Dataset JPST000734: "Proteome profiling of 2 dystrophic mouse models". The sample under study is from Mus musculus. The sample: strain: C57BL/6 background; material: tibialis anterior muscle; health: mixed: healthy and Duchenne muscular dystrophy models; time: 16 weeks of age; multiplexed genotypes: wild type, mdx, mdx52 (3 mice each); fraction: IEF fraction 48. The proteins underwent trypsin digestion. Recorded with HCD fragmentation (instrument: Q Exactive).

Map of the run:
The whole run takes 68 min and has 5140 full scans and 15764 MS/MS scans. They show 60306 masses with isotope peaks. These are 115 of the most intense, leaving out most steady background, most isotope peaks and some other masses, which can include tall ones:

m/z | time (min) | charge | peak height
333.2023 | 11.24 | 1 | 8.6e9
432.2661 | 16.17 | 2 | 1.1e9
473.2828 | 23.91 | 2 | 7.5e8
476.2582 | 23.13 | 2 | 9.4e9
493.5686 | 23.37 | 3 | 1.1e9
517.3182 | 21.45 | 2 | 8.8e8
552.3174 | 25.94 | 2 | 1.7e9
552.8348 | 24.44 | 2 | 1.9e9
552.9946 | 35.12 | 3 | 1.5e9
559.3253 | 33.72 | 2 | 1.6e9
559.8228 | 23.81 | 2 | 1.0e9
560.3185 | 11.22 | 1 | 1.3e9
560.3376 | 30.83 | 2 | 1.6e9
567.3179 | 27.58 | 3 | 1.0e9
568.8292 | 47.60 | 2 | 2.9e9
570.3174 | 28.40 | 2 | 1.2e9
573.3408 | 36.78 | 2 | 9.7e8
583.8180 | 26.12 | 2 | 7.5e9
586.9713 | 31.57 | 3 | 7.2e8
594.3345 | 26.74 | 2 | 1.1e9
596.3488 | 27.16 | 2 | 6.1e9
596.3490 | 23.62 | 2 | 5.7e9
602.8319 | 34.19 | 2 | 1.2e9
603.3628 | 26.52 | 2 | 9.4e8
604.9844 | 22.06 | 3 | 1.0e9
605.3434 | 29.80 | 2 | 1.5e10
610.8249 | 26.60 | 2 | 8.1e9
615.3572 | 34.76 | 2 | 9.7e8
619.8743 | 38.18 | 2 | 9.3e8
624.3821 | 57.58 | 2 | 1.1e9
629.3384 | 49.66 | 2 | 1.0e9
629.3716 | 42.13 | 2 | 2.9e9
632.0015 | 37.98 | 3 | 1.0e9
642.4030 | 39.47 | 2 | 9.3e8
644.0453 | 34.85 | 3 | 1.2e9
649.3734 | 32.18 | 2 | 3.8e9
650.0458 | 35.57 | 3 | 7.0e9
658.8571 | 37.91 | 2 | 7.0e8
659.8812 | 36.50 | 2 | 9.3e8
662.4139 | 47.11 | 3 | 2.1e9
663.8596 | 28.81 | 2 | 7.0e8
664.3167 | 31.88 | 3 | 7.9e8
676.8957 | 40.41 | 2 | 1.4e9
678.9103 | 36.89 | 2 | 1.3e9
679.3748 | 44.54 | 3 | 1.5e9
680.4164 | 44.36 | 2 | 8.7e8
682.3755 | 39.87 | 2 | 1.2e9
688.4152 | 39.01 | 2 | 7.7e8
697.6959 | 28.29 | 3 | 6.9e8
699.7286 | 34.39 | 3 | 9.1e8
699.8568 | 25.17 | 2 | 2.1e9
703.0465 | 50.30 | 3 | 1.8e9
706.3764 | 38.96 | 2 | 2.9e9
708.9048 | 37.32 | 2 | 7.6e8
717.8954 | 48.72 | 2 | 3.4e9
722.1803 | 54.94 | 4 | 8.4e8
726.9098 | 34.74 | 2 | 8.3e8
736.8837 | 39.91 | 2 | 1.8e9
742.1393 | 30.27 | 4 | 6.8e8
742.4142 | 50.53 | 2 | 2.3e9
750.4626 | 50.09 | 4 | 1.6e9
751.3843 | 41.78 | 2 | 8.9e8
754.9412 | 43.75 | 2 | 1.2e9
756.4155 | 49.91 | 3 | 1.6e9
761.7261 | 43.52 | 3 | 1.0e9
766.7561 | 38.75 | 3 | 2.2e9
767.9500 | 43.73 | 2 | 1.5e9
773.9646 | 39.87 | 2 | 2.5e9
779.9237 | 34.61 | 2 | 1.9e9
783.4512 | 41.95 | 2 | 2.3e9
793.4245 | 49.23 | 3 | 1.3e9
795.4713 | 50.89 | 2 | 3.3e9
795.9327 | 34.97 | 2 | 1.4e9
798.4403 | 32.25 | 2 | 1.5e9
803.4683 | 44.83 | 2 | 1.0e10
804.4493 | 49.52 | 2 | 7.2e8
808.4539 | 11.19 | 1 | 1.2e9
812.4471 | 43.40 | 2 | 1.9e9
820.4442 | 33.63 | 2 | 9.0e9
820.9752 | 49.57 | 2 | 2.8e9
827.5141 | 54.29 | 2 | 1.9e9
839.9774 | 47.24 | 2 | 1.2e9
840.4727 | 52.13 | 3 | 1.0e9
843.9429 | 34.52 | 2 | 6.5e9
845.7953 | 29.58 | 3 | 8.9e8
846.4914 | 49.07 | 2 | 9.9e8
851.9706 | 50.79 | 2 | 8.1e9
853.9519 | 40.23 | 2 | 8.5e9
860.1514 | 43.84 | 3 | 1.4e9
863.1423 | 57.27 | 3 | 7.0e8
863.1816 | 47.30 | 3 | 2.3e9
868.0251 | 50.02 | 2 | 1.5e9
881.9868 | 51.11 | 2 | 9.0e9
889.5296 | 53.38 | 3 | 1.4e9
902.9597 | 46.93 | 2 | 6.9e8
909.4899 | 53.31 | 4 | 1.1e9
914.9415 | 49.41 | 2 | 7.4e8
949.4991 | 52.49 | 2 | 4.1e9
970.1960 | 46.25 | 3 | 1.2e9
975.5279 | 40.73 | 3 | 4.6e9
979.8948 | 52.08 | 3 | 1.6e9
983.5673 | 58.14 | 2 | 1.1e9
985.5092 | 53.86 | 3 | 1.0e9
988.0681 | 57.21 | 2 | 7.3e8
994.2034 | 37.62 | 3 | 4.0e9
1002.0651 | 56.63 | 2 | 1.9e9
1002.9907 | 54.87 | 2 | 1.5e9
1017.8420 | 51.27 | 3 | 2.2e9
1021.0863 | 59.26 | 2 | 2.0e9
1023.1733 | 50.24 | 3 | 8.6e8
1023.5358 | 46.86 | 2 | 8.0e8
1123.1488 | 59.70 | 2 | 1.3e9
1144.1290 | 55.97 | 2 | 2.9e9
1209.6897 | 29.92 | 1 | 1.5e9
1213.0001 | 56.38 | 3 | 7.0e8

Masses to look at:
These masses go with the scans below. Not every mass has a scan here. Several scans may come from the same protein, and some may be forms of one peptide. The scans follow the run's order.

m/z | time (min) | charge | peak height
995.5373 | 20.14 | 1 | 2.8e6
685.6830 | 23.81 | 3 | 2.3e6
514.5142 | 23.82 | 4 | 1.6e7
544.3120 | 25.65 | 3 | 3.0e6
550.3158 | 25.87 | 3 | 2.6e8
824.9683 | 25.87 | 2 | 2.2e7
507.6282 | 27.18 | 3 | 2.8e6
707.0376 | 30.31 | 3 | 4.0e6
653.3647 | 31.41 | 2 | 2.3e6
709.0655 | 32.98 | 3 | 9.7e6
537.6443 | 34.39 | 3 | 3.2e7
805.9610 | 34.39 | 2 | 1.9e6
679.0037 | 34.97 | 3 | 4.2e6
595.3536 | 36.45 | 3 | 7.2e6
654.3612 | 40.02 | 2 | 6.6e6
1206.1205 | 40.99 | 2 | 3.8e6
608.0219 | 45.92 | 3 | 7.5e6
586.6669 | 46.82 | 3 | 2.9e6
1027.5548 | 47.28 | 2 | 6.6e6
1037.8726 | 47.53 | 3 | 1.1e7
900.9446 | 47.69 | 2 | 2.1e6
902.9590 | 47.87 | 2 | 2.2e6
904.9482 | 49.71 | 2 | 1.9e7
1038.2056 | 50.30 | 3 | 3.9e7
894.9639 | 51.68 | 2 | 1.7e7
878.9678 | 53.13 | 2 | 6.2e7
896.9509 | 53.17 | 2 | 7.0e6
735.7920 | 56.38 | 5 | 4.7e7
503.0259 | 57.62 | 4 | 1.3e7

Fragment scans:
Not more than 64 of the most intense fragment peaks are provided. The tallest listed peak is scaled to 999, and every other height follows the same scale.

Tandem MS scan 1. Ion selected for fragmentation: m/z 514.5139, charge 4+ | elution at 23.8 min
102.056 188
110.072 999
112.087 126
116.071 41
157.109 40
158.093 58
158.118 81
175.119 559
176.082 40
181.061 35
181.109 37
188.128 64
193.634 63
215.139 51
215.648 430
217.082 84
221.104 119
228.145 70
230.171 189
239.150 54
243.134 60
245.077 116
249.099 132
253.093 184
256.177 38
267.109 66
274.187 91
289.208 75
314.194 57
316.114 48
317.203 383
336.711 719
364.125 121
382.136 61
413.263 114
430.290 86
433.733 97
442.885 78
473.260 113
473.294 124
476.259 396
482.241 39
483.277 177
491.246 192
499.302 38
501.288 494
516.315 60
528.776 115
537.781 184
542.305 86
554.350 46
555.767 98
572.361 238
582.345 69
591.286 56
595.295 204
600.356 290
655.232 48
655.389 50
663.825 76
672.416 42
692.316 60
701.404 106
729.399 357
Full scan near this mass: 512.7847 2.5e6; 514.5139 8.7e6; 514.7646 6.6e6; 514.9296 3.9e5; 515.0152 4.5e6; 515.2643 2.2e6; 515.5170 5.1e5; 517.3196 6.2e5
Ranking:
* [TMT6plex]-SPSVEHDEASDLEVRR, probability 99%
From: Smoothelin-like protein 2 (Smtnl2, Q8CI12)
What each peak is:
110.072 H immonium
336.711 y5(2+)
175.119 y1
501.288 b3
215.648 y3(2+)
317.203 b1
729.399 b5
600.356 b4
572.361 a4
595.295 y10(2+)
491.246 b7(2+)
230.171 intact tag
102.056 E immonium
537.781 y9(2+)
253.093 internal-HD
483.277 b3-H2O
249.099 internal-EH-H2O
112.087 R-NH3 immonium
473.294 a3
364.125 internal-EHD-H2O
245.077 internal-DE
528.776 y9-H2O(2+)
413.263 y3-NH3
473.260 y8(2+)
701.404 a5
555.767 b8(2+)
433.733 b6(2+)
430.290 y3
542.305 y4-NH3
217.082 internal-DE-CO
442.885 y11(3+)
663.825 y11(2+)
289.208 a1
582.345 b4-H2O
267.109 internal-EH
382.136 internal-EHD
243.134 internal-LE
692.316 b11(2+)
158.093 y1-NH3
314.194 y2-NH3
591.286 b9(2+)
215.139 internal-LE-CO
655.389 y5-NH3
316.114 internal-DEA
672.416 y5
157.109 y1-H2O
482.241 b7-H2O(2+)
256.177 internal-VR

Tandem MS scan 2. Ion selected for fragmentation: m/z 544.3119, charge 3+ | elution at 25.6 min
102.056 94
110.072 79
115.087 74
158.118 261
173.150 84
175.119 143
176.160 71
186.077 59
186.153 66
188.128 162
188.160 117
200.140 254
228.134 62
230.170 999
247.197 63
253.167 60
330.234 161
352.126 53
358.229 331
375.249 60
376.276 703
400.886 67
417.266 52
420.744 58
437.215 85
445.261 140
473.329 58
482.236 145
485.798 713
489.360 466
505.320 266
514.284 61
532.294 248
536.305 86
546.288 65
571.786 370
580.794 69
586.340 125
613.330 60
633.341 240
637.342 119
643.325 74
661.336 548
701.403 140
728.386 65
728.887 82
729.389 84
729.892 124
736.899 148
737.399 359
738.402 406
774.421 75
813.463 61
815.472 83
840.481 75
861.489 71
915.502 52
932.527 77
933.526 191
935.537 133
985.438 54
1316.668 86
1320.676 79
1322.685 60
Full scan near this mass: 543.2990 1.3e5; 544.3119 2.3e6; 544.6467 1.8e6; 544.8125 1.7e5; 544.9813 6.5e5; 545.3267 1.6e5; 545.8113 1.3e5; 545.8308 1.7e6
Ranking:
* [TMT6plex]-QSSEIRD[Dehydrated]DIK[TMT6plex], probability 45%
* [TMT6plex]-QSSEIRDD[Dehydrated]IK[TMT6plex], probability 45%
From: Nebulin (Neb, A0A571BF58)
What each peak is (first sequence):
230.170 intact tag
485.798 y6(2+)
376.276 y1
661.336 b4
489.360 y2
571.786 b8(2+)
358.229 b1
532.294 b3
633.341 a4
330.234 a1
482.236 internal-IRD[Dehydrated]D
701.403 y4
445.261 b2
102.056 E immonium
774.421 b5
840.481 y5-NH3
643.325 b4-H2O
514.284 b3-H2O
420.744 y5-NH3(2+)
417.266 a2

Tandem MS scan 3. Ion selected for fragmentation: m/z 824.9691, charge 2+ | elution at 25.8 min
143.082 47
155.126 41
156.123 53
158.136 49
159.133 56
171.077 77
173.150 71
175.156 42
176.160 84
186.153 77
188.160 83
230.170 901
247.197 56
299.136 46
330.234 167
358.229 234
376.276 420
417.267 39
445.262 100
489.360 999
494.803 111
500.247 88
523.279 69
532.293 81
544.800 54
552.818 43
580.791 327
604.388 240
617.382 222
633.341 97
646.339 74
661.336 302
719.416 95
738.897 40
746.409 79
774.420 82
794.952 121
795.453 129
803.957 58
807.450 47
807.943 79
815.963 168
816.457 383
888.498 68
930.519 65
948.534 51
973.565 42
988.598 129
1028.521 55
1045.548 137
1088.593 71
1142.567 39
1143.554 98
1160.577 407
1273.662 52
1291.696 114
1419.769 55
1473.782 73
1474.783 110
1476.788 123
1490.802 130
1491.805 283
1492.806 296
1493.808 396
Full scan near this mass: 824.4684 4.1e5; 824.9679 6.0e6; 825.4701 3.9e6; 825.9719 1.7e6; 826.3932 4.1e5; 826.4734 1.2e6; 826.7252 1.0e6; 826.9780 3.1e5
Ranking:
* [TMT6plex]-QSSEIRDDIK[TMT6plex], probability 99%
From: Nebulin (Neb, A0A571BF58)
What each peak is:
489.360 y2
230.170 intact tag
376.276 y1
1160.577 b8
816.457 p-NH3(2+)
580.791 b8(2+)
661.336 b4
604.388 y3
358.229 b1
815.963 p-H2O(2+)
330.234 a1
1045.548 b7
988.598 y6
1291.696 y9
494.803 y6(2+)
445.262 b2
1143.554 b8-NH3
633.341 a4
719.416 y4
500.247 internal-IRDD
774.420 b5
532.293 b3
523.279 b7(2+)
930.519 b6
1028.521 b7-NH3
1273.662 b9
1142.567 b8-H2O
417.267 a2

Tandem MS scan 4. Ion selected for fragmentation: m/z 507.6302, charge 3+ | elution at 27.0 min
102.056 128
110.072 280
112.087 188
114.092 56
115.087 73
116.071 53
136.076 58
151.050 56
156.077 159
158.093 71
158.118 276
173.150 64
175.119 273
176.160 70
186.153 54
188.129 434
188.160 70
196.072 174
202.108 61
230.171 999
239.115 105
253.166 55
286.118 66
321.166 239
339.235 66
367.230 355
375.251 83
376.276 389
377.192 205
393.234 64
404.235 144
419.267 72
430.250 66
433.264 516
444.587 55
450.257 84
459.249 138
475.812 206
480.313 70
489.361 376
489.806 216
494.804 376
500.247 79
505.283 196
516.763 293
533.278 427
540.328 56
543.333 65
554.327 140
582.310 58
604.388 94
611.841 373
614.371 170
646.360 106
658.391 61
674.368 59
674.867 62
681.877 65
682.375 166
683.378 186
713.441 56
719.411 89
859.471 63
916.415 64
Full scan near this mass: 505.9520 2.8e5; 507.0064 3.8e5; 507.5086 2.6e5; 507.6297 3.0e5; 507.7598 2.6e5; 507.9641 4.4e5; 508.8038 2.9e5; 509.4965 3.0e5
Compared with scan 3, this peptide measures about 128.05 Da lighter. Recurring here: scan 3's y1, y2, y3, y4 and y6(2+). Shifted by that mass, divided by the ion's charge: scan 3's b3 to 404.235 (b2 here), b4 to 533.278 (b3 here), b5 to 646.360 (b4 here), b7(2+) to 459.249 (b6(2+) here), b8(2+) to 516.763 (b7(2+) here).
Ranking:
* [TMT6plex]-SSEIRDDIK[TMT6plex], probability 99%
From: Nebulin (Neb, A0A571BF58)
What each peak is:
230.171 intact tag
533.278 b3
376.276 y1
489.361 y2
494.804 y6(2+)
516.763 b7(2+)
505.283 a3
112.087 R-NH3 immonium
404.235 b2
459.249 b6(2+)
102.056 E immonium
646.360 b4
604.388 y3
719.411 y4
500.247 internal-IRDD

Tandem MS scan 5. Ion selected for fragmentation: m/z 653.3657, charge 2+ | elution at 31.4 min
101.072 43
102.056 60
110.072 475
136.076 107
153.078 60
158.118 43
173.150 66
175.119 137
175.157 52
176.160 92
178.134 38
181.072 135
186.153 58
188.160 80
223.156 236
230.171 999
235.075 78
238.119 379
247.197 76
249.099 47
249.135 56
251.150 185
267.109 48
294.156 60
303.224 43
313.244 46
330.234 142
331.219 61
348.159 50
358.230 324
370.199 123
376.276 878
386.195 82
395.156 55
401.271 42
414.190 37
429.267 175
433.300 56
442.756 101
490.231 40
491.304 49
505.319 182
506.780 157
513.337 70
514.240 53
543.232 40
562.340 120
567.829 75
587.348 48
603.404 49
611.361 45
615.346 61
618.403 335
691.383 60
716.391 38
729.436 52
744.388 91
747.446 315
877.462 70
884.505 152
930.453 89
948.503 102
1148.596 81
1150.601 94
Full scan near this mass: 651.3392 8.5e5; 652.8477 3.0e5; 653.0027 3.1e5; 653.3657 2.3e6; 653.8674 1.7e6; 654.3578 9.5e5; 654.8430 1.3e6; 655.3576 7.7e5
Ranking:
* [TMT6plex]-QAWEADK[TMT6plex], probability 99%
From: Nebulin (Neb, A0A571BF58)
What each peak is:
230.171 intact tag
376.276 y1
358.230 b1
429.267 b2
330.234 a1
562.340 y3
948.503 y6
744.388 b4
930.453 b6
877.462 y5
615.346 b3
102.056 E immonium
691.383 y4
491.304 y2
587.348 a3
101.072 Q immonium
401.271 a2
716.391 a4

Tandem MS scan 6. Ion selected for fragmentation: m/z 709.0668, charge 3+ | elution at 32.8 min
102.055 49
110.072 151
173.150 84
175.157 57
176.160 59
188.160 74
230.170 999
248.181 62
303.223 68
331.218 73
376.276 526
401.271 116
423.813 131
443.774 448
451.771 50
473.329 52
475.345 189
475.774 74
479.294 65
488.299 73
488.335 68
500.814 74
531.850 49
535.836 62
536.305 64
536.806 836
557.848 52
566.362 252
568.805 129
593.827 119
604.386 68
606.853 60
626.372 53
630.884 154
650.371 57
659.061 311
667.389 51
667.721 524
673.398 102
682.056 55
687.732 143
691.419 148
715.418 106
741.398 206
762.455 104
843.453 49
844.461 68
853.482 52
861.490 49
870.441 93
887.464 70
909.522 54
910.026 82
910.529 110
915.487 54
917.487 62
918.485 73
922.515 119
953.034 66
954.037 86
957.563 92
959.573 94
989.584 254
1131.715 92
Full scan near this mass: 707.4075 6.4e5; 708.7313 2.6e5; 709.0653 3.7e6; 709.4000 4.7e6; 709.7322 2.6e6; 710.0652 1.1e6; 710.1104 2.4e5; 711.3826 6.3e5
Ranking:
* [TMT6plex]-TM[Oxidation]K[TMT6plex]DAN[Deamidated]NLASEVK[TMT6plex], probability 98%
From: Nebulin (Neb, A0A571BF58)
What each peak is:
230.170 intact tag
376.276 y1
989.584 y7
475.345 y2
691.419 y4
687.732 p-CH4SO(3+)
568.805 b6(2+)
762.455 y5
475.774 b4(2+)
331.218 b1
604.386 y3
303.223 a1
102.055 E immonium

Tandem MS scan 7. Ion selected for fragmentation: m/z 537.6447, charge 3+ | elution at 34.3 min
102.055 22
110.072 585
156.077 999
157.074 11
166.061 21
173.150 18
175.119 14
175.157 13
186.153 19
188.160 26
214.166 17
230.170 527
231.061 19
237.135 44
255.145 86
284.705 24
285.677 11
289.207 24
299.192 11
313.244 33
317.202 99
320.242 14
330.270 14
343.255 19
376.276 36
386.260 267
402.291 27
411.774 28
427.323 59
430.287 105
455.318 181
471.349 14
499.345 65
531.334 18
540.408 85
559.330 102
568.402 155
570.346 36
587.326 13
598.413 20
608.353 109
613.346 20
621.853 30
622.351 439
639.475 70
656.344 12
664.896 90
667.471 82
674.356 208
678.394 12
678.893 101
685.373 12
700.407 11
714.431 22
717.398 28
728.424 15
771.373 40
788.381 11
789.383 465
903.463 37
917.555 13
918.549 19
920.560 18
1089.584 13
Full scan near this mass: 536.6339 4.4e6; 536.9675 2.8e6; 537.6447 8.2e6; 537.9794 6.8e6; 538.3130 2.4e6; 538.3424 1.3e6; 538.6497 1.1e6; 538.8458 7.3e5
Ranking:
* [TMT6plex]-SLEDDPK[TMT6plex]LVH, probability 99%
From: Nebulin (Neb, A0A571BF58)
What each peak is:
156.077 y1
110.072 H immonium
230.170 intact tag
789.383 b5
622.351 b7(2+)
674.356 b4
455.318 internal-PK[TMT6plex]
568.402 internal-PK[TMT6plex]L
430.287 b2
559.330 b3
678.893 b8(2+)
317.202 b1
255.145 y2
667.471 internal-PK[TMT6plex]LV
427.323 internal-PK[TMT6plex]-CO
237.135 y2-H2O
771.373 b5-H2O
570.346 internal-DPK[TMT6plex]
411.774 y5(2+)
402.291 a2
289.207 a1
102.055 E immonium
613.346 b7-H2O(2+)
231.061 internal-DD
531.334 a3
728.424 b9(2+)
471.349 internal-K[TMT6plex]L
685.373 internal-DDPK[TMT6plex]
656.344 b4-H2O

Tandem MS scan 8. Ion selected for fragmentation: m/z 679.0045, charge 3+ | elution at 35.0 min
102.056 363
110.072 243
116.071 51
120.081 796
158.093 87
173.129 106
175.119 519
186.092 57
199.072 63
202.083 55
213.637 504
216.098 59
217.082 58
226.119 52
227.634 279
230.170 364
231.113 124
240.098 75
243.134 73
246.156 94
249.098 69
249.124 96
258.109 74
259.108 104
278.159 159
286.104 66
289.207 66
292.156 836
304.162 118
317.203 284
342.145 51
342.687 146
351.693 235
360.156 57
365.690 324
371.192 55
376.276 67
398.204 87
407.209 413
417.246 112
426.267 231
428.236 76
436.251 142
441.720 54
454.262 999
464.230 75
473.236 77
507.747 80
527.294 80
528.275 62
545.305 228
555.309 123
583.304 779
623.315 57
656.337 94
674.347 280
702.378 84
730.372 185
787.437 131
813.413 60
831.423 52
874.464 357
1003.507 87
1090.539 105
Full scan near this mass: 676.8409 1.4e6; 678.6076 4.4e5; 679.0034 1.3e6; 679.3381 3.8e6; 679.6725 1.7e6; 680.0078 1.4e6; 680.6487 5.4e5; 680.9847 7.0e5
Ranking:
* [TMT6plex]-SHEFTNSESLEQLER, probability 99%
From: Protein mono-ADP-ribosyltransferase PARP12 (Parp12, Q8BZ20)
What each peak is:
454.262 b2
292.156 b3(2+)
120.081 F immonium
583.304 b3
175.119 y1
407.209 b5-H2O(2+)
230.170 intact tag
102.056 E immonium
874.464 y7
365.690 b4(2+)
317.203 b1
674.347 y5
227.634 b2(2+)
110.072 H immonium
426.267 a2
545.305 y4
730.372 b4
436.251 b2-H2O
787.437 y6
231.113 internal-FT-H2O
555.309 a3
304.162 y2
417.246 y3
1090.539 y9
249.124 internal-FT
656.337 y5-H2O
158.093 y1-NH3
1003.507 y8
702.378 a4
507.747 b7-H2O(2+)
527.294 y4-H2O
473.236 b6(2+)
240.098 internal-EQ-H2O
464.230 b6-H2O(2+)
258.109 internal-EQ
243.134 internal-LE
289.207 a1
199.072 internal-SE-H2O
528.275 y4-NH3
813.413 b5-H2O
216.098 internal-TN
217.082 internal-SE
371.192 internal-LEQ
202.083 internal-NS
831.423 b5

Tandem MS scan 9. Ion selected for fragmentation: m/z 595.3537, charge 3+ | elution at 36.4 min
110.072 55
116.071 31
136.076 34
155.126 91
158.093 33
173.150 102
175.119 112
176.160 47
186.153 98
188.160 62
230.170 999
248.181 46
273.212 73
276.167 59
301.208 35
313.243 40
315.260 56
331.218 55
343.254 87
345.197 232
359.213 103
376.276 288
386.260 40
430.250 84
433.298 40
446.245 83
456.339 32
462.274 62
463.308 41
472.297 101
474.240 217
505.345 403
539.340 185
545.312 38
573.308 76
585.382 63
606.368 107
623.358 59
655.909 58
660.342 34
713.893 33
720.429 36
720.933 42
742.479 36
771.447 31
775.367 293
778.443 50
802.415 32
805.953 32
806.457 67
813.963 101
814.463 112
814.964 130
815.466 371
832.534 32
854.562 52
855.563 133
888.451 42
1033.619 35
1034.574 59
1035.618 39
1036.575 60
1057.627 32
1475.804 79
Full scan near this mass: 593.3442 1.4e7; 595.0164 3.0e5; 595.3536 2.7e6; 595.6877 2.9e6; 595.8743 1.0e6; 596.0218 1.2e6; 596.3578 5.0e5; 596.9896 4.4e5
Ranking:
* [TMT6plex]-DEVSDLK[TMT6plex]YK[TMT6plex], probability 99%
From: Nebulin (Neb, A0A571BF58)
What each peak is:
230.170 intact tag
505.345 y4(2+)
775.367 b5
376.276 y1
345.197 b1
474.240 b2
539.340 y2
606.368 y6(2+)
446.245 a2
573.308 b3
623.358 b7(2+)
655.909 y7(2+)
720.933 y8(2+) iso1
888.451 b6
545.312 a3
720.429 y8(2+)
660.342 b4
136.076 Y immonium

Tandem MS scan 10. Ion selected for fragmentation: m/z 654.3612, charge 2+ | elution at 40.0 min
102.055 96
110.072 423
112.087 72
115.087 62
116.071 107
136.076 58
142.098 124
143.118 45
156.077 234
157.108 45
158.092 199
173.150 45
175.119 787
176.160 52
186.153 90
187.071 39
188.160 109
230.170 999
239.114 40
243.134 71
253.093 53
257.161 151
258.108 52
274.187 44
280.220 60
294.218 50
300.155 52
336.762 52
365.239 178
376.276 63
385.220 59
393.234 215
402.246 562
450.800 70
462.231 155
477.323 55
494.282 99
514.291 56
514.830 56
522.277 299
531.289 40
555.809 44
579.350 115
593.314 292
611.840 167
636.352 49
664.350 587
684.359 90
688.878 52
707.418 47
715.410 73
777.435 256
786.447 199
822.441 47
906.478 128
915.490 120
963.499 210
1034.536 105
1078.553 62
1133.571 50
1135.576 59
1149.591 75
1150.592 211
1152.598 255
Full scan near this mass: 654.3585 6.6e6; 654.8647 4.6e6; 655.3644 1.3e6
Ranking:
* [TMT6plex]-YEAALEGAVR, probability 99%
From: Smoothelin-like protein 2 (Smtnl2, Q8CI12)
What each peak is:
230.170 intact tag
175.119 y1
664.350 b4
402.246 y4
522.277 b2
593.314 b3
777.435 b5
393.234 b1
963.499 b7
786.447 y8
158.092 y1-NH3
365.239 a1
257.161 y2-NH3
906.478 b6
915.490 y9
1034.536 b8
494.282 a2
102.055 E immonium
715.410 y7
112.087 R-NH3 immonium
243.134 internal-LE
385.220 y4-NH3
136.076 Y immonium
300.155 internal-LEG
258.108 internal-EGA
636.352 a4
157.108 y1-H2O
274.187 y2
531.289 y5
187.071 internal-EG

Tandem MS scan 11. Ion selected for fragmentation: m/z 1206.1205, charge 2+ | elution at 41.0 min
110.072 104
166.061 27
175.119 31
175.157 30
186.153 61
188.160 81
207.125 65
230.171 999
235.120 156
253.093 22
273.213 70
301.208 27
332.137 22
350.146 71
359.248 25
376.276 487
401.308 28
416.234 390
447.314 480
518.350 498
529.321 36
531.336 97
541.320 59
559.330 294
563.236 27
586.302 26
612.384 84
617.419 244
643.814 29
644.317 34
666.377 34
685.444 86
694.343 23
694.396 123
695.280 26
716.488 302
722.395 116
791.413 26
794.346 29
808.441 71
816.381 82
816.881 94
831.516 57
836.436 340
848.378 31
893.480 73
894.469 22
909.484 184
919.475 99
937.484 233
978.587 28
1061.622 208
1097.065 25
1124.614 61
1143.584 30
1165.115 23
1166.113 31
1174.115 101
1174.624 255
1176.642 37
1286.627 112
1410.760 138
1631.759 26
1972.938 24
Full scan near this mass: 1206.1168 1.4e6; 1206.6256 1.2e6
Ranking:
* [TMT6plex]-TK[Succinyl]YNTPHDM[Oxidation]FDVVAAK[TMT6plex], probability 90%
From: Nebulin (Neb, A0A571BF58)
What each peak is:
230.171 intact tag
518.350 y3
376.276 y1
447.314 y2
836.436 b4
716.488 y5
559.330 b2
1174.624 p-CH4SO(2+) iso1
617.419 y4
937.484 b5
1061.622 y8-CH4SO
909.484 a5
235.120 internal-PH
1410.760 y11-CH4SO
694.396 a3
722.395 b3
1286.627 b8
110.072 H immonium
1174.115 p-CH4SO(2+)
919.475 b5-H2O
531.336 a2
350.146 internal-PHD
808.441 a4
207.125 internal-PH-CO
541.320 b2-H2O
831.516 y6
1176.642 y9-CH4SO
644.317 b8(2+) iso1
848.378 b11(2+)
643.814 b8(2+)
978.587 y7
1631.759 b11-CH4SO
359.248 y1-NH3
253.093 internal-HD

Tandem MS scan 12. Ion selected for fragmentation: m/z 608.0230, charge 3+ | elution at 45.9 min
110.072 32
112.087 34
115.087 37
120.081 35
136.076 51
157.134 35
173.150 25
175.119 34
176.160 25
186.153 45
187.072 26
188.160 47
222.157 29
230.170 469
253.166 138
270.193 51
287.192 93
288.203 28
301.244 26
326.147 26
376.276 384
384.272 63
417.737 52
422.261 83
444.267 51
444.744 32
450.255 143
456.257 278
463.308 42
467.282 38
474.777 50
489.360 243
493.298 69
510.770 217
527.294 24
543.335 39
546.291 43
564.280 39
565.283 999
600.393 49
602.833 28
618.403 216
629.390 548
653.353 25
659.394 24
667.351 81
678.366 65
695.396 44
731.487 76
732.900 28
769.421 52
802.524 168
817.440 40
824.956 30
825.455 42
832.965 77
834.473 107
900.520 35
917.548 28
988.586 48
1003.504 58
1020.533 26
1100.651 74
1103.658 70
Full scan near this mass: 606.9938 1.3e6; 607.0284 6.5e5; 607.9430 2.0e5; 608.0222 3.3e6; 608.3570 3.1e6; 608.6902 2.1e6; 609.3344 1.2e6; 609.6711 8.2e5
Ranking:
* [TMT6plex]-GYDLRADAIEIK[TMT6plex], probability 99%
From: Nebulin (Neb, A0A571BF58)
What each peak is:
565.283 b3
629.390 y9(2+)
230.170 intact tag
376.276 y1
456.257 internal-DLRA
489.360 y2
510.770 b7(2+)
618.403 y3
802.524 y5
450.255 b2
834.473 b5
287.192 b1
422.261 a2
667.351 b10(2+)
731.487 y4
678.366 b4
1003.504 b7-NH3
417.737 b5(2+)
270.193 internal-LR
136.076 Y immonium
600.393 y3-H2O
988.586 y7
546.291 b8(2+)
817.440 b5-NH3
900.520 y6-NH3
112.087 R-NH3 immonium
444.744 b6-NH3(2+)
917.548 y6
602.833 b9(2+)
1020.533 b7
187.072 internal-AD

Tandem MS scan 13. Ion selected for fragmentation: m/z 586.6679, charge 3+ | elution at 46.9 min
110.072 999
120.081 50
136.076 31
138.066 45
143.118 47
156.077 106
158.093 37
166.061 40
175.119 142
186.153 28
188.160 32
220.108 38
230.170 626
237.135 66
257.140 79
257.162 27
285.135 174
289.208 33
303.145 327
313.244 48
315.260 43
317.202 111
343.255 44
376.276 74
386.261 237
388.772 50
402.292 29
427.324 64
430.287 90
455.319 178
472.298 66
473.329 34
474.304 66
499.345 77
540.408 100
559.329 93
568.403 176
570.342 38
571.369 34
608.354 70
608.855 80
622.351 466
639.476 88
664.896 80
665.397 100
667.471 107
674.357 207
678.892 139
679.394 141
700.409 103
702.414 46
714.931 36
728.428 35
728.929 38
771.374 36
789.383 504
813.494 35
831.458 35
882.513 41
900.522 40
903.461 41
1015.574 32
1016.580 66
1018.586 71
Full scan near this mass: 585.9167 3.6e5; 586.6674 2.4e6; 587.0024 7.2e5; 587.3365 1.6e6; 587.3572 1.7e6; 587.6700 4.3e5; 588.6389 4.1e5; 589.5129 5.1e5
Relative to scan 7, the neutral mass is about 147.07 Da heavier. The peaks in common include that scan's b1, b2, b3, b4, b5, b7(2+), b8(2+) and b9(2+). Shifted by that mass: that scan's y1 to 303.145 (y2 here).
Ranking:
* [TMT6plex]-SLEDDPK[TMT6plex]LVHF, probability 99%
From: Nebulin (Neb, A0A571BF58)
What each peak is:
110.072 H immonium
230.170 intact tag
789.383 b5
622.351 b7(2+)
303.145 y2
674.357 b4
455.319 internal-PK[TMT6plex]
568.403 internal-PK[TMT6plex]L
285.135 y2-H2O
679.394 b8(2+) iso1
678.892 b8(2+)
317.202 b1
667.471 internal-PK[TMT6plex]LV
559.329 b3
430.287 b2
237.135 internal-VH
427.324 internal-PK[TMT6plex]-CO
120.081 F immonium
728.929 b9(2+) iso1
570.342 internal-DPK[TMT6plex]
771.374 b5-H2O
728.428 b9(2+)
289.208 a1
402.292 a2

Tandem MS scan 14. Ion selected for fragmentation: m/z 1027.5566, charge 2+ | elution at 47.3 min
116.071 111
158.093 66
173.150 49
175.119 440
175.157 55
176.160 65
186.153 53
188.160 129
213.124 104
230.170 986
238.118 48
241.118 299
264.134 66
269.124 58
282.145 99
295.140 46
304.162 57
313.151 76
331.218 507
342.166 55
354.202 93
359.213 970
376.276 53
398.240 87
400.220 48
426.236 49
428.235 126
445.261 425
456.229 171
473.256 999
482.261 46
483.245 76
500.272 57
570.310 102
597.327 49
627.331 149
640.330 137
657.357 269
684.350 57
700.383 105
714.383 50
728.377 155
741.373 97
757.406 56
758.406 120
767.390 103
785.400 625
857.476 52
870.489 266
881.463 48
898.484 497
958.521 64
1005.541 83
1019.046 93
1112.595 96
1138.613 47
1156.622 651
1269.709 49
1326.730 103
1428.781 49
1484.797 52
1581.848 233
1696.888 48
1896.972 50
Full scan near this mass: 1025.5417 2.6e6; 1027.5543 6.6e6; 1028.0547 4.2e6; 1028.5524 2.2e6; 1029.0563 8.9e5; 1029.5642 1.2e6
Ranking:
* [TMT6plex]-ENPGTGIPTTVTPE[Methyl]IER, probability 85%
From: Nebulin (Neb, A0A571BF58)
What each peak is:
473.256 b2
230.170 intact tag
359.213 b1
1156.622 y10
785.400 b6
331.218 a1
898.484 b7
175.119 y1
445.261 a2
241.118 internal-PE[Methyl]
657.357 y5
870.489 a7
1581.848 y15
456.229 b2-NH3
728.377 b5
627.331 b4
640.330 y5-NH3
758.406 y6
700.383 a5
213.124 internal-PE[Methyl]-CO
1326.730 y12
767.390 b6-H2O
570.310 b3
741.373 y6-NH3
1019.046 p-NH3(2+)
354.202 internal-PE[Methyl]I
313.151 internal-PGTG
483.245 internal-PE[Methyl]IE
158.093 y1-NH3
958.521 y8
269.124 internal-NPG
500.272 internal-PTTVT
304.162 y2
757.406 a6
342.166 internal-TPE[Methyl]
1484.797 y14
857.476 y7
597.327 internal-PTTVTP
1269.709 y11
426.236 internal-PGTGI
881.463 b7-NH3
400.220 y3-NH3
1138.613 y10-H2O

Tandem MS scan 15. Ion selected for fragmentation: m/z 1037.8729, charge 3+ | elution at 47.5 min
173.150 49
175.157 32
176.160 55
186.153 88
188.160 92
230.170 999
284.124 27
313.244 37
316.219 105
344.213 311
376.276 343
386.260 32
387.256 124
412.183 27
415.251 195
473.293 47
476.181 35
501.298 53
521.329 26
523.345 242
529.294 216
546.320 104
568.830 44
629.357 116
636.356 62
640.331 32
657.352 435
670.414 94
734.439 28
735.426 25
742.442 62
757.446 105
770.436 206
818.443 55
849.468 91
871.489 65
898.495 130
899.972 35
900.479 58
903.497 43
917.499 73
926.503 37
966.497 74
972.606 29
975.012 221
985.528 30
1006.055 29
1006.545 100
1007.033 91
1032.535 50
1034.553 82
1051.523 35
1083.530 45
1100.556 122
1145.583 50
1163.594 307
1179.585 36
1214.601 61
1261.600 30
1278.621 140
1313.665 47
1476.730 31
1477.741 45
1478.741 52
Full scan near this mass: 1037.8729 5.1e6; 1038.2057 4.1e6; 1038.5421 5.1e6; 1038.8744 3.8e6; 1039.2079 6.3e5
Ranking:
* [TMT6plex]-NANQIQSDNVYK[TMT6plex]DEYNSFFK[TMT6plex], probability 99%
From: Nebulin (Neb, A0A571BF58)
What each peak is:
230.170 intact tag
657.352 b4
376.276 y1
344.213 b1
1163.594 y7
523.345 y2
975.012 b13(2+)
529.294 b3
770.436 b5
415.251 b2
1278.621 y8
898.495 b6
387.256 a2
1100.556 b8
629.357 a4
316.219 a1
757.446 y4
670.414 y3
1034.553 y6
966.497 b13-NH3(2+)
917.499 b12(2+)
871.489 y5
636.356 internal-YK[TMT6plex]D
742.442 a5
1214.601 b9
900.479 y10(2+) iso1
818.443 y9(2+)
501.298 a3
1478.741 b11 iso2
1145.583 y7-H2O
473.293 internal-K[TMT6plex]D
1313.665 b10
1477.741 b11 iso1
1083.530 b8-NH3
899.972 y10(2+)
640.331 b4-NH3
1476.730 b11
985.528 b7
1261.600 y8-NH3
734.439 internal-NVYK[TMT6plex]
521.329 internal-YK[TMT6plex]
735.426 internal-VYK[TMT6plex]D

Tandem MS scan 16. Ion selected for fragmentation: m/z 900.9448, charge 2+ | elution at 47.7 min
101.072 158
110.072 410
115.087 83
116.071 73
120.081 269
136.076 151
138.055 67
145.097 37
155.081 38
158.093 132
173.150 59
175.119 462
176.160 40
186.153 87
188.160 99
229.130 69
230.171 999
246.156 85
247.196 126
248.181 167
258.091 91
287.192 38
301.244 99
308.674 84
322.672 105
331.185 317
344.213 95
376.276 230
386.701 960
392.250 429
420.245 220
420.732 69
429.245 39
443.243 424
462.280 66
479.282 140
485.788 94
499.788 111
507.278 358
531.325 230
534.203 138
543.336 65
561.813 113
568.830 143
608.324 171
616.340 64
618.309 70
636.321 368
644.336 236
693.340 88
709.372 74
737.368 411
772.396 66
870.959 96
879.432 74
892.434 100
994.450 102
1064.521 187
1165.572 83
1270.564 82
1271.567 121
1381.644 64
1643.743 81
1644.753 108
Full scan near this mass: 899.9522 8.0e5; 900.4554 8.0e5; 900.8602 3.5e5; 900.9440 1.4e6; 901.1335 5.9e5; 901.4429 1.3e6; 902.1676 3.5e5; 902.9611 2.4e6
Ranking:
* [TMT6plex]-W[Trp->Kynurenin]SETPC[Carbamidomethyl]FEIATAR, probability 90%
From: Nebulin (Neb, A0A571BF58)
What each peak is:
230.171 intact tag
175.119 y1
392.250 a1
737.368 b4
636.321 b3
507.278 b2
120.081 F immonium
531.325 y5
420.245 b1
1064.521 y9
608.324 a3
479.282 a2
534.203 internal-PC[Carbamidomethyl]FE
158.093 y1-NH3
1271.567 b8 iso1
994.450 b6
892.434 p-NH3(2+)
246.156 y2
1165.572 y10
1270.564 b8
709.372 a4
618.309 b3-H2O
229.130 y2-NH3
1381.644 y12

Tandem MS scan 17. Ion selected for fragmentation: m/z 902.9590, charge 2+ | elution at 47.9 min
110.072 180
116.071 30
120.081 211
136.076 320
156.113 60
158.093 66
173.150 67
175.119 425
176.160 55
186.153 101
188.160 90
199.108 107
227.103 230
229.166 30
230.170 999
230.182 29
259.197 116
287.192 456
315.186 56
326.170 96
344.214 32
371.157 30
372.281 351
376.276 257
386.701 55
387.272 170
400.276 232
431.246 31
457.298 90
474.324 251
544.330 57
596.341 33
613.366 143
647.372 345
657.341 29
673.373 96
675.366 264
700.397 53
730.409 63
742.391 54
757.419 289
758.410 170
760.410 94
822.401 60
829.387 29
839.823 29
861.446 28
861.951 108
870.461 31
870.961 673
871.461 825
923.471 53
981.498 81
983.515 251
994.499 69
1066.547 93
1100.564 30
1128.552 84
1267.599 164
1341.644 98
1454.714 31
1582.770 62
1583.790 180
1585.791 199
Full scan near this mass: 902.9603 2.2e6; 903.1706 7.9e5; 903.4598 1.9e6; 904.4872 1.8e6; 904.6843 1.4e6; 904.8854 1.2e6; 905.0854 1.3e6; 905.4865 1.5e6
Ranking:
* [TMT6plex]-GIGW[Dioxidation]M[Oxidation]PEGSPEVLR, probability 90%
From: Nebulin (Neb, A0A571BF58)
What each peak is:
230.170 intact tag
871.461 p-CH4SO(2+) iso1
870.961 p-CH4SO(2+)
287.192 b1
175.119 y1
372.281 a2
647.372 a4
757.419 y7
675.366 b4
983.515 y9
400.276 b2
387.272 y3
613.366 y5
259.197 a1
1341.644 y12-CH4SO
326.170 internal-PEV
1066.547 y10-CH4SO
457.298 b3
1128.552 b9-CH4SO
158.093 y1-NH3
822.401 b5
700.397 y6
596.341 y5-NH3
371.157 internal-PEGS

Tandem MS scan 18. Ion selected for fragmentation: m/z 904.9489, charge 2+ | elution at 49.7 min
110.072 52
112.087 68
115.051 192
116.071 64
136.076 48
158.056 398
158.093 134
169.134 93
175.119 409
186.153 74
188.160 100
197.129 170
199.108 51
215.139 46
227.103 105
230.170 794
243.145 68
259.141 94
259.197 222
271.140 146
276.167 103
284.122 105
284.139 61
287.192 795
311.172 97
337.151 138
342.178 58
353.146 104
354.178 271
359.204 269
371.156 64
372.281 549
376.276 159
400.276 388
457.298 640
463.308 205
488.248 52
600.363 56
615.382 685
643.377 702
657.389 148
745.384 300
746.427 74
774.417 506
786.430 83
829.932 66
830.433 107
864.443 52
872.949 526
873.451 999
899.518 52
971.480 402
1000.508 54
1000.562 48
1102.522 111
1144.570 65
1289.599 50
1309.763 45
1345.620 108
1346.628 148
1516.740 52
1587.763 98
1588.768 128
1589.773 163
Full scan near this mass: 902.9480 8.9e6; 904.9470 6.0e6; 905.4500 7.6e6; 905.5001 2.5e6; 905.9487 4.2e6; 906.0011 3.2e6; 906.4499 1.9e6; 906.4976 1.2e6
Ranking:
* [TMT6plex]-GIGWMPEGSIEM[Oxidation]TR, probability 99%
From: Nebulin (Neb, A0A571BF58)
What each peak is:
873.451 p-CH4SO(2+) iso1
287.192 b1
230.170 intact tag
643.377 b4
615.382 a4
457.298 b3
372.281 a2
872.949 p-CH4SO(2+)
774.417 b5
175.119 y1
971.480 y9-CH4SO
400.276 b2
745.384 y7-CH4SO
359.204 y3-CH4SO
259.197 a1
1346.628 y12-CH4SO iso1
158.093 y1-NH3
1102.522 y10-CH4SO
1345.620 y12-CH4SO
284.122 internal-PEG
276.167 y2
259.141 y2-NH3
746.427 a5
112.087 R-NH3 immonium
1144.570 b9
371.156 internal-PEGS
1000.508 b7
488.248 y4-CH4SO

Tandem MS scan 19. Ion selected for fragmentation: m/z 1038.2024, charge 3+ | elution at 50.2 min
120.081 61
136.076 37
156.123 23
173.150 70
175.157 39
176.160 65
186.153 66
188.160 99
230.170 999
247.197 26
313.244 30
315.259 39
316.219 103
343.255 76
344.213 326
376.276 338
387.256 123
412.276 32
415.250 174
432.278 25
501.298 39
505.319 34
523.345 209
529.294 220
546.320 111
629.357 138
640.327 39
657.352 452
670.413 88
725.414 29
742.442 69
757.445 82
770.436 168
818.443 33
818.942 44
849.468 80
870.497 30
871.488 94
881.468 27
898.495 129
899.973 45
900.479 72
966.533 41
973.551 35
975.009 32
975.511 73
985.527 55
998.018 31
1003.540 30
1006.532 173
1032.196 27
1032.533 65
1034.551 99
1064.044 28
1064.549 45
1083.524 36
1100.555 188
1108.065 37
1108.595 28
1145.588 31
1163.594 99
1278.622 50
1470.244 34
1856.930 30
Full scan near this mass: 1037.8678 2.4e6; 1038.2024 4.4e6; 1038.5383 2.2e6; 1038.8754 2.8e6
Ranking:
* [TMT6plex]-NANQIQSDNVYK[TMT6plex]DEYNSFFK[TMT6plex] as its M+1 isotope, probability 85%
* [TMT6plex]-NANQIQSDN[Deamidated]VYK[TMT6plex]DEYNSFFK[TMT6plex], probability 5%
From: Nebulin (Neb, A0A571BF58)
What each peak is (first sequence):
230.170 intact tag
657.352 b4
376.276 y1
344.213 b1
529.294 b3
523.345 y2
1100.555 b8
415.250 b2
1006.532 y12(2+)
770.436 b5
629.357 a4
898.495 b6
387.256 a2
316.219 a1
1163.594 y7
1034.551 y6
871.488 y5
670.413 y3
757.445 y4
975.511 b13(2+) iso1
900.479 y10(2+) iso1
742.442 a5
1032.533 p-NH3(3+) iso1
120.081 F immonium
985.527 b7
1278.622 y8
1064.549 y13(2+) iso1
899.973 y10(2+)
818.942 y9(2+) iso1
640.327 b4-NH3
501.298 a3
136.076 Y immonium
1083.524 b8-NH3
818.443 y9(2+)
975.009 b13(2+)
998.018 y12-NH3(2+)
1145.588 y7-H2O
870.497 a6
1064.044 y13(2+)
1032.196 p-NH3(3+)
881.468 b6-NH3

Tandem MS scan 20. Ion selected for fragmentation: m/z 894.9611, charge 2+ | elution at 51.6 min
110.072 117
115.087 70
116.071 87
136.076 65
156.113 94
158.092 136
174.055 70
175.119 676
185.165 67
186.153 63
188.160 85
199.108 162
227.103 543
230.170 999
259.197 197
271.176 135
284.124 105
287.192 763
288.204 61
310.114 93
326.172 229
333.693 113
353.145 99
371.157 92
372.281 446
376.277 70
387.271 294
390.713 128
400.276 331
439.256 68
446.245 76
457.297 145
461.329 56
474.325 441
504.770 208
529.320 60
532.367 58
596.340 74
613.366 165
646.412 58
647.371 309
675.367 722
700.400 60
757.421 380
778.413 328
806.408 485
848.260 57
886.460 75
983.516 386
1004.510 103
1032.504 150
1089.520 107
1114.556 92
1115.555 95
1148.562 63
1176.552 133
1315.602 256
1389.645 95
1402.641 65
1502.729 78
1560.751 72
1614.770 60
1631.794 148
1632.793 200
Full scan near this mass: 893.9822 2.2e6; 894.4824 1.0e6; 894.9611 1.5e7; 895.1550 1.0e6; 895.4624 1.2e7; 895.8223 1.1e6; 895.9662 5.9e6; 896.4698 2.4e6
Compared with scan 17, this peptide measures about 16.00 Da lighter. The peaks in common include scan 17's b3, b4, y1, y3, y5, y6, y7 and y9. Shifted by that mass: scan 17's b5 to 806.408.
Ranking:
* [TMT6plex]-GIGW[Dioxidation]MPEGSPEVLR, probability 90%
From: Nebulin (Neb, A0A571BF58)
What each peak is:
230.170 intact tag
287.192 b1
675.367 b4
175.119 y1
227.103 internal-PE
806.408 b5
372.281 a2
983.516 y9
757.421 y7
400.276 b2
778.413 a5
647.371 a4
387.271 y3
1315.602 y11-NH3
326.172 internal-PEV
259.197 a1
613.366 y5
199.108 internal-PE-CO
1032.504 b7
457.297 b3
158.092 y1-NH3
271.176 y2-NH3
1176.552 b9
1089.520 b8
284.124 internal-PEG
1004.510 a7
1389.645 y12
1115.555 y10 iso1
1114.556 y10
371.157 internal-PEGS
1502.729 y13
886.460 y8
596.340 y5-NH3
439.256 internal-PEVL
1402.641 b11
1148.562 a9
288.204 y2
700.400 y6

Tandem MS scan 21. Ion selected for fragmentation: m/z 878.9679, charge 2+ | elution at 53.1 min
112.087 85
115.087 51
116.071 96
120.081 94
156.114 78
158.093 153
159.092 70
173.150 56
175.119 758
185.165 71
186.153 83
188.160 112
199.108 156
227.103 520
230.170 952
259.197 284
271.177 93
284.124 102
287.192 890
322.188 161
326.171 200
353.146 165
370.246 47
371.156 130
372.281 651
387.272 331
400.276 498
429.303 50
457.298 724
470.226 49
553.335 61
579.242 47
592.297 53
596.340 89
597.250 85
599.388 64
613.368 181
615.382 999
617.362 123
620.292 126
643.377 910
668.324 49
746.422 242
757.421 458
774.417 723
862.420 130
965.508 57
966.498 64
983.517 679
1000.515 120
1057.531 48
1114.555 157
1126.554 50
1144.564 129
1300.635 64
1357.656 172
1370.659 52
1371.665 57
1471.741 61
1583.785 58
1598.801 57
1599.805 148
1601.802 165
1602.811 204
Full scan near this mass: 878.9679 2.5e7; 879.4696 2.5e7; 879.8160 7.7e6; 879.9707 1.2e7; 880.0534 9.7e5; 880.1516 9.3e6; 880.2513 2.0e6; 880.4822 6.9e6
Compared with scan 20, this peptide measures about 31.99 Da lighter. Recurring here: scan 20's b2, b3, y1, y3, y5, y7, y9 and y10. Shifted by that mass: scan 20's b4 to 643.377, b5 to 774.417, b7 to 1000.515, b8 to 1057.531, b9 to 1144.564.
Ranking:
* [TMT6plex]-GIGWMPEGSPEVLR, probability 99%
From: Nebulin (Neb, A0A571BF58)
What each peak is:
615.382 a4
230.170 intact tag
643.377 b4
287.192 b1
175.119 y1
457.298 b3
774.417 b5
983.517 y9
372.281 a2
227.103 internal-PE
400.276 b2
757.421 y7
387.272 y3
259.197 a1
746.422 a5
326.171 internal-PEV
613.368 y5
1357.656 y12
1114.555 y10
199.108 internal-PE-CO
158.093 y1-NH3
371.156 internal-PEGS
1144.564 b9
1000.515 b7
284.124 internal-PEG
271.177 y2-NH3
596.340 y5-NH3
112.087 R-NH3 immonium
597.250 internal-PEGSPE
159.092 W immonium
1300.635 y11
966.498 y9-NH3
965.508 y9-H2O
1371.665 b11 iso1
1370.659 b11
1126.554 b9-H2O
429.303 a3
1057.531 b8
370.246 y3-NH3

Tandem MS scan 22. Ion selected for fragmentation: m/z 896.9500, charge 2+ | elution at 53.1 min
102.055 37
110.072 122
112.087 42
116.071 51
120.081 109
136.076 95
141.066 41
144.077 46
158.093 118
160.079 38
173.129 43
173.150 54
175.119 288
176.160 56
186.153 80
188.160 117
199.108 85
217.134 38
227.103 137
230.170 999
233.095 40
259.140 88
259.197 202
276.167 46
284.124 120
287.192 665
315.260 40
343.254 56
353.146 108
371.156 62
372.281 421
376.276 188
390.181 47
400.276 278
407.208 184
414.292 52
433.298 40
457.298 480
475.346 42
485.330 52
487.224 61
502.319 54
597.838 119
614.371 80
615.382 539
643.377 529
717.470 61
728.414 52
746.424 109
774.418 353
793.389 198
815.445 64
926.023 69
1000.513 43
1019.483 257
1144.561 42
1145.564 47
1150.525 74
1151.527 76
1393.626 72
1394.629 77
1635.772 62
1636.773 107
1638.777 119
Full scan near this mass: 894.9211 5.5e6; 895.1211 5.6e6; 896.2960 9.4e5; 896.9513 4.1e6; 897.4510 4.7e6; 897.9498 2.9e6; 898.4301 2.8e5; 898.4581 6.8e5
Against scan 18, this peptide measures about 16.00 Da lighter. The peaks in common include scan 18's b2, b3, b4, b5, b7, b9, y1 and y2.
Ranking:
* [TMT6plex]-GIGWMPEGSIEMTR, probability 99%
From: Nebulin (Neb, A0A571BF58)
What each peak is:
230.170 intact tag
287.192 b1
615.382 a4
643.377 b4
457.298 b3
372.281 a2
774.418 b5
175.119 y1
400.276 b2
1019.483 y9
259.197 a1
793.389 y7
407.208 y3
227.103 internal-PE
284.124 internal-PEG
158.093 y1-NH3
746.424 a5
259.140 y2-NH3
199.108 internal-PE-CO
1394.629 y12 iso1
1151.527 y10 iso1
1150.525 y10
1393.626 y12
371.156 internal-PEGS
390.181 y3-NH3
1145.564 b9 iso1
276.167 y2
1000.513 b7
112.087 R-NH3 immonium
1144.561 b9
233.095 internal-MT
102.055 E immonium

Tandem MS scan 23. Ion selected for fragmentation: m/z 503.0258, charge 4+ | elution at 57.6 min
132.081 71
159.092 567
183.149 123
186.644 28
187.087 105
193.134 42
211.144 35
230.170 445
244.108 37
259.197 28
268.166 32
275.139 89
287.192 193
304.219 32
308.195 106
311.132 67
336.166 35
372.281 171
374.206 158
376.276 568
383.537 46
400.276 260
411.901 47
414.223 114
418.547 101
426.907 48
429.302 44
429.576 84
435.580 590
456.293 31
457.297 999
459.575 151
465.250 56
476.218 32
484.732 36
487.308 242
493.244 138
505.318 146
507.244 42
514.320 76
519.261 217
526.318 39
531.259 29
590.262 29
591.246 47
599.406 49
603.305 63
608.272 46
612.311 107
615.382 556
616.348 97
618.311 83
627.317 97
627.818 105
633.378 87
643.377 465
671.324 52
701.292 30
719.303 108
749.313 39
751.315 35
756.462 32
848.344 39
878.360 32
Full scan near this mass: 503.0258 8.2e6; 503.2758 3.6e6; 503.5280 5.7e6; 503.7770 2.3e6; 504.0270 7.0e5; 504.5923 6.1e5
Ranking:
* [TMT6plex]-GIGWIPIGSLDQEK[TMT6plex] plus a calcium ion in place of two protons (+37.947 Da), site not determined, probability 90%
From: Nebulin (Neb, A0A571BF58)
What each peak is:
457.297 b3
376.276 y1
159.092 W immonium
615.382 a4
643.377 b4
230.170 intact tag
400.276 b2
487.308 y2-H2O
287.192 b1
372.281 a2
505.318 y2
183.149 internal-IP-CO
627.818 y9(2+) iso1
616.348 y3-NH3
627.317 y9(2+)
633.378 y3
618.311 y9-H2O(2+)
429.302 a3
244.108 internal-GW
484.732 y6-H2O(2+)
211.144 internal-IP
268.166 internal-PIG
756.462 b5
259.197 a1

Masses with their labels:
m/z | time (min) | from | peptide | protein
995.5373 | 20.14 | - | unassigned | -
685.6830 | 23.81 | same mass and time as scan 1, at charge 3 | [TMT6plex]-SPSVEHDEASDLEVRR | Smtnl2
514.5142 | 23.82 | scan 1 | [TMT6plex]-SPSVEHDEASDLEVRR | Smtnl2
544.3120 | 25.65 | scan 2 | [TMT6plex]-QSSEIRD[Dehydrated]DIK[TMT6plex] (site uncertain) | Neb
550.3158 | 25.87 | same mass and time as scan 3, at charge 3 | [TMT6plex]-QSSEIRDDIK[TMT6plex] | Neb
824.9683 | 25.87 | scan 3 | [TMT6plex]-QSSEIRDDIK[TMT6plex] | Neb
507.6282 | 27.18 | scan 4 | [TMT6plex]-SSEIRDDIK[TMT6plex] | Neb
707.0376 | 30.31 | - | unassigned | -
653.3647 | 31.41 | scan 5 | [TMT6plex]-QAWEADK[TMT6plex] | Neb
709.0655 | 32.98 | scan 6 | [TMT6plex]-TM[Oxidation]K[TMT6plex]DAN[Deamidated]NLASEVK[TMT6plex] | Neb
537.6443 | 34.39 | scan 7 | [TMT6plex]-SLEDDPK[TMT6plex]LVH | Neb
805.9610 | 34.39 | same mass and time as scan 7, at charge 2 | [TMT6plex]-SLEDDPK[TMT6plex]LVH | Neb
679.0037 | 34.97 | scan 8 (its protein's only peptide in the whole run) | [TMT6plex]-SHEFTNSESLEQLER | Parp12 (rests on one peptide)
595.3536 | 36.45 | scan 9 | [TMT6plex]-DEVSDLK[TMT6plex]YK[TMT6plex] | Neb
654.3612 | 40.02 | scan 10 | [TMT6plex]-YEAALEGAVR | Smtnl2
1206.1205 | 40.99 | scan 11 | [TMT6plex]-TK[Succinyl]YNTPHDM[Oxidation]FDVVAAK[TMT6plex] | Neb
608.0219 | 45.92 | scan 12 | [TMT6plex]-GYDLRADAIEIK[TMT6plex] | Neb
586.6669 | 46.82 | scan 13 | [TMT6plex]-SLEDDPK[TMT6plex]LVHF | Neb
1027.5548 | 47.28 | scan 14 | [TMT6plex]-ENPGTGIPTTVTPE[Methyl]IER | Neb
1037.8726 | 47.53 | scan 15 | [TMT6plex]-NANQIQSDNVYK[TMT6plex]DEYNSFFK[TMT6plex] | Neb
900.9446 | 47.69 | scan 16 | [TMT6plex]-W[Trp->Kynurenin]SETPC[Carbamidomethyl]FEIATAR | Neb
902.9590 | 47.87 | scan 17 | [TMT6plex]-GIGW[Dioxidation]M[Oxidation]PEGSPEVLR | Neb
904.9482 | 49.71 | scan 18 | [TMT6plex]-GIGWMPEGSIEM[Oxidation]TR | Neb
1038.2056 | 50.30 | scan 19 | [TMT6plex]-NANQIQSDNVYK[TMT6plex]DEYNSFFK[TMT6plex] as its M+1 isotope | Neb
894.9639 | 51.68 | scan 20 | [TMT6plex]-GIGW[Dioxidation]MPEGSPEVLR | Neb
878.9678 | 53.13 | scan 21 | [TMT6plex]-GIGWMPEGSPEVLR | Neb
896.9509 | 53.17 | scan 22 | [TMT6plex]-GIGWMPEGSIEMTR | Neb
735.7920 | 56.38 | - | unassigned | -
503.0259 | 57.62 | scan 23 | [TMT6plex]-GIGWIPIGSLDQEK[TMT6plex] + a calcium ion in place of two protons (+37.947 Da) (site open) | Neb

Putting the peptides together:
- Scans 1 and 10: 2 peptides of Smoothelin-like protein 2 (Smtnl2, Q8CI12). These scans cover residues 20-29 and 129-144 of its 456 residues.
- Scans 2, 3, 4, 5, 6, 7, 9, 11, 12, 13, 14, 15, 16, 17, 18, 19, 20, 21, 22 and 23: 15 peptides of Nebulin (Neb, A0A571BF58). These scans cover residues 284-296, 1130-1145, 1197-1210, 1421-1440, 1831-1841, 1990-1996, 4117-4130, 4222-4233, 4603-4616, 4894-4903, 6264-6272, 6578-6590 and 6977-6993 of its 7523 residues.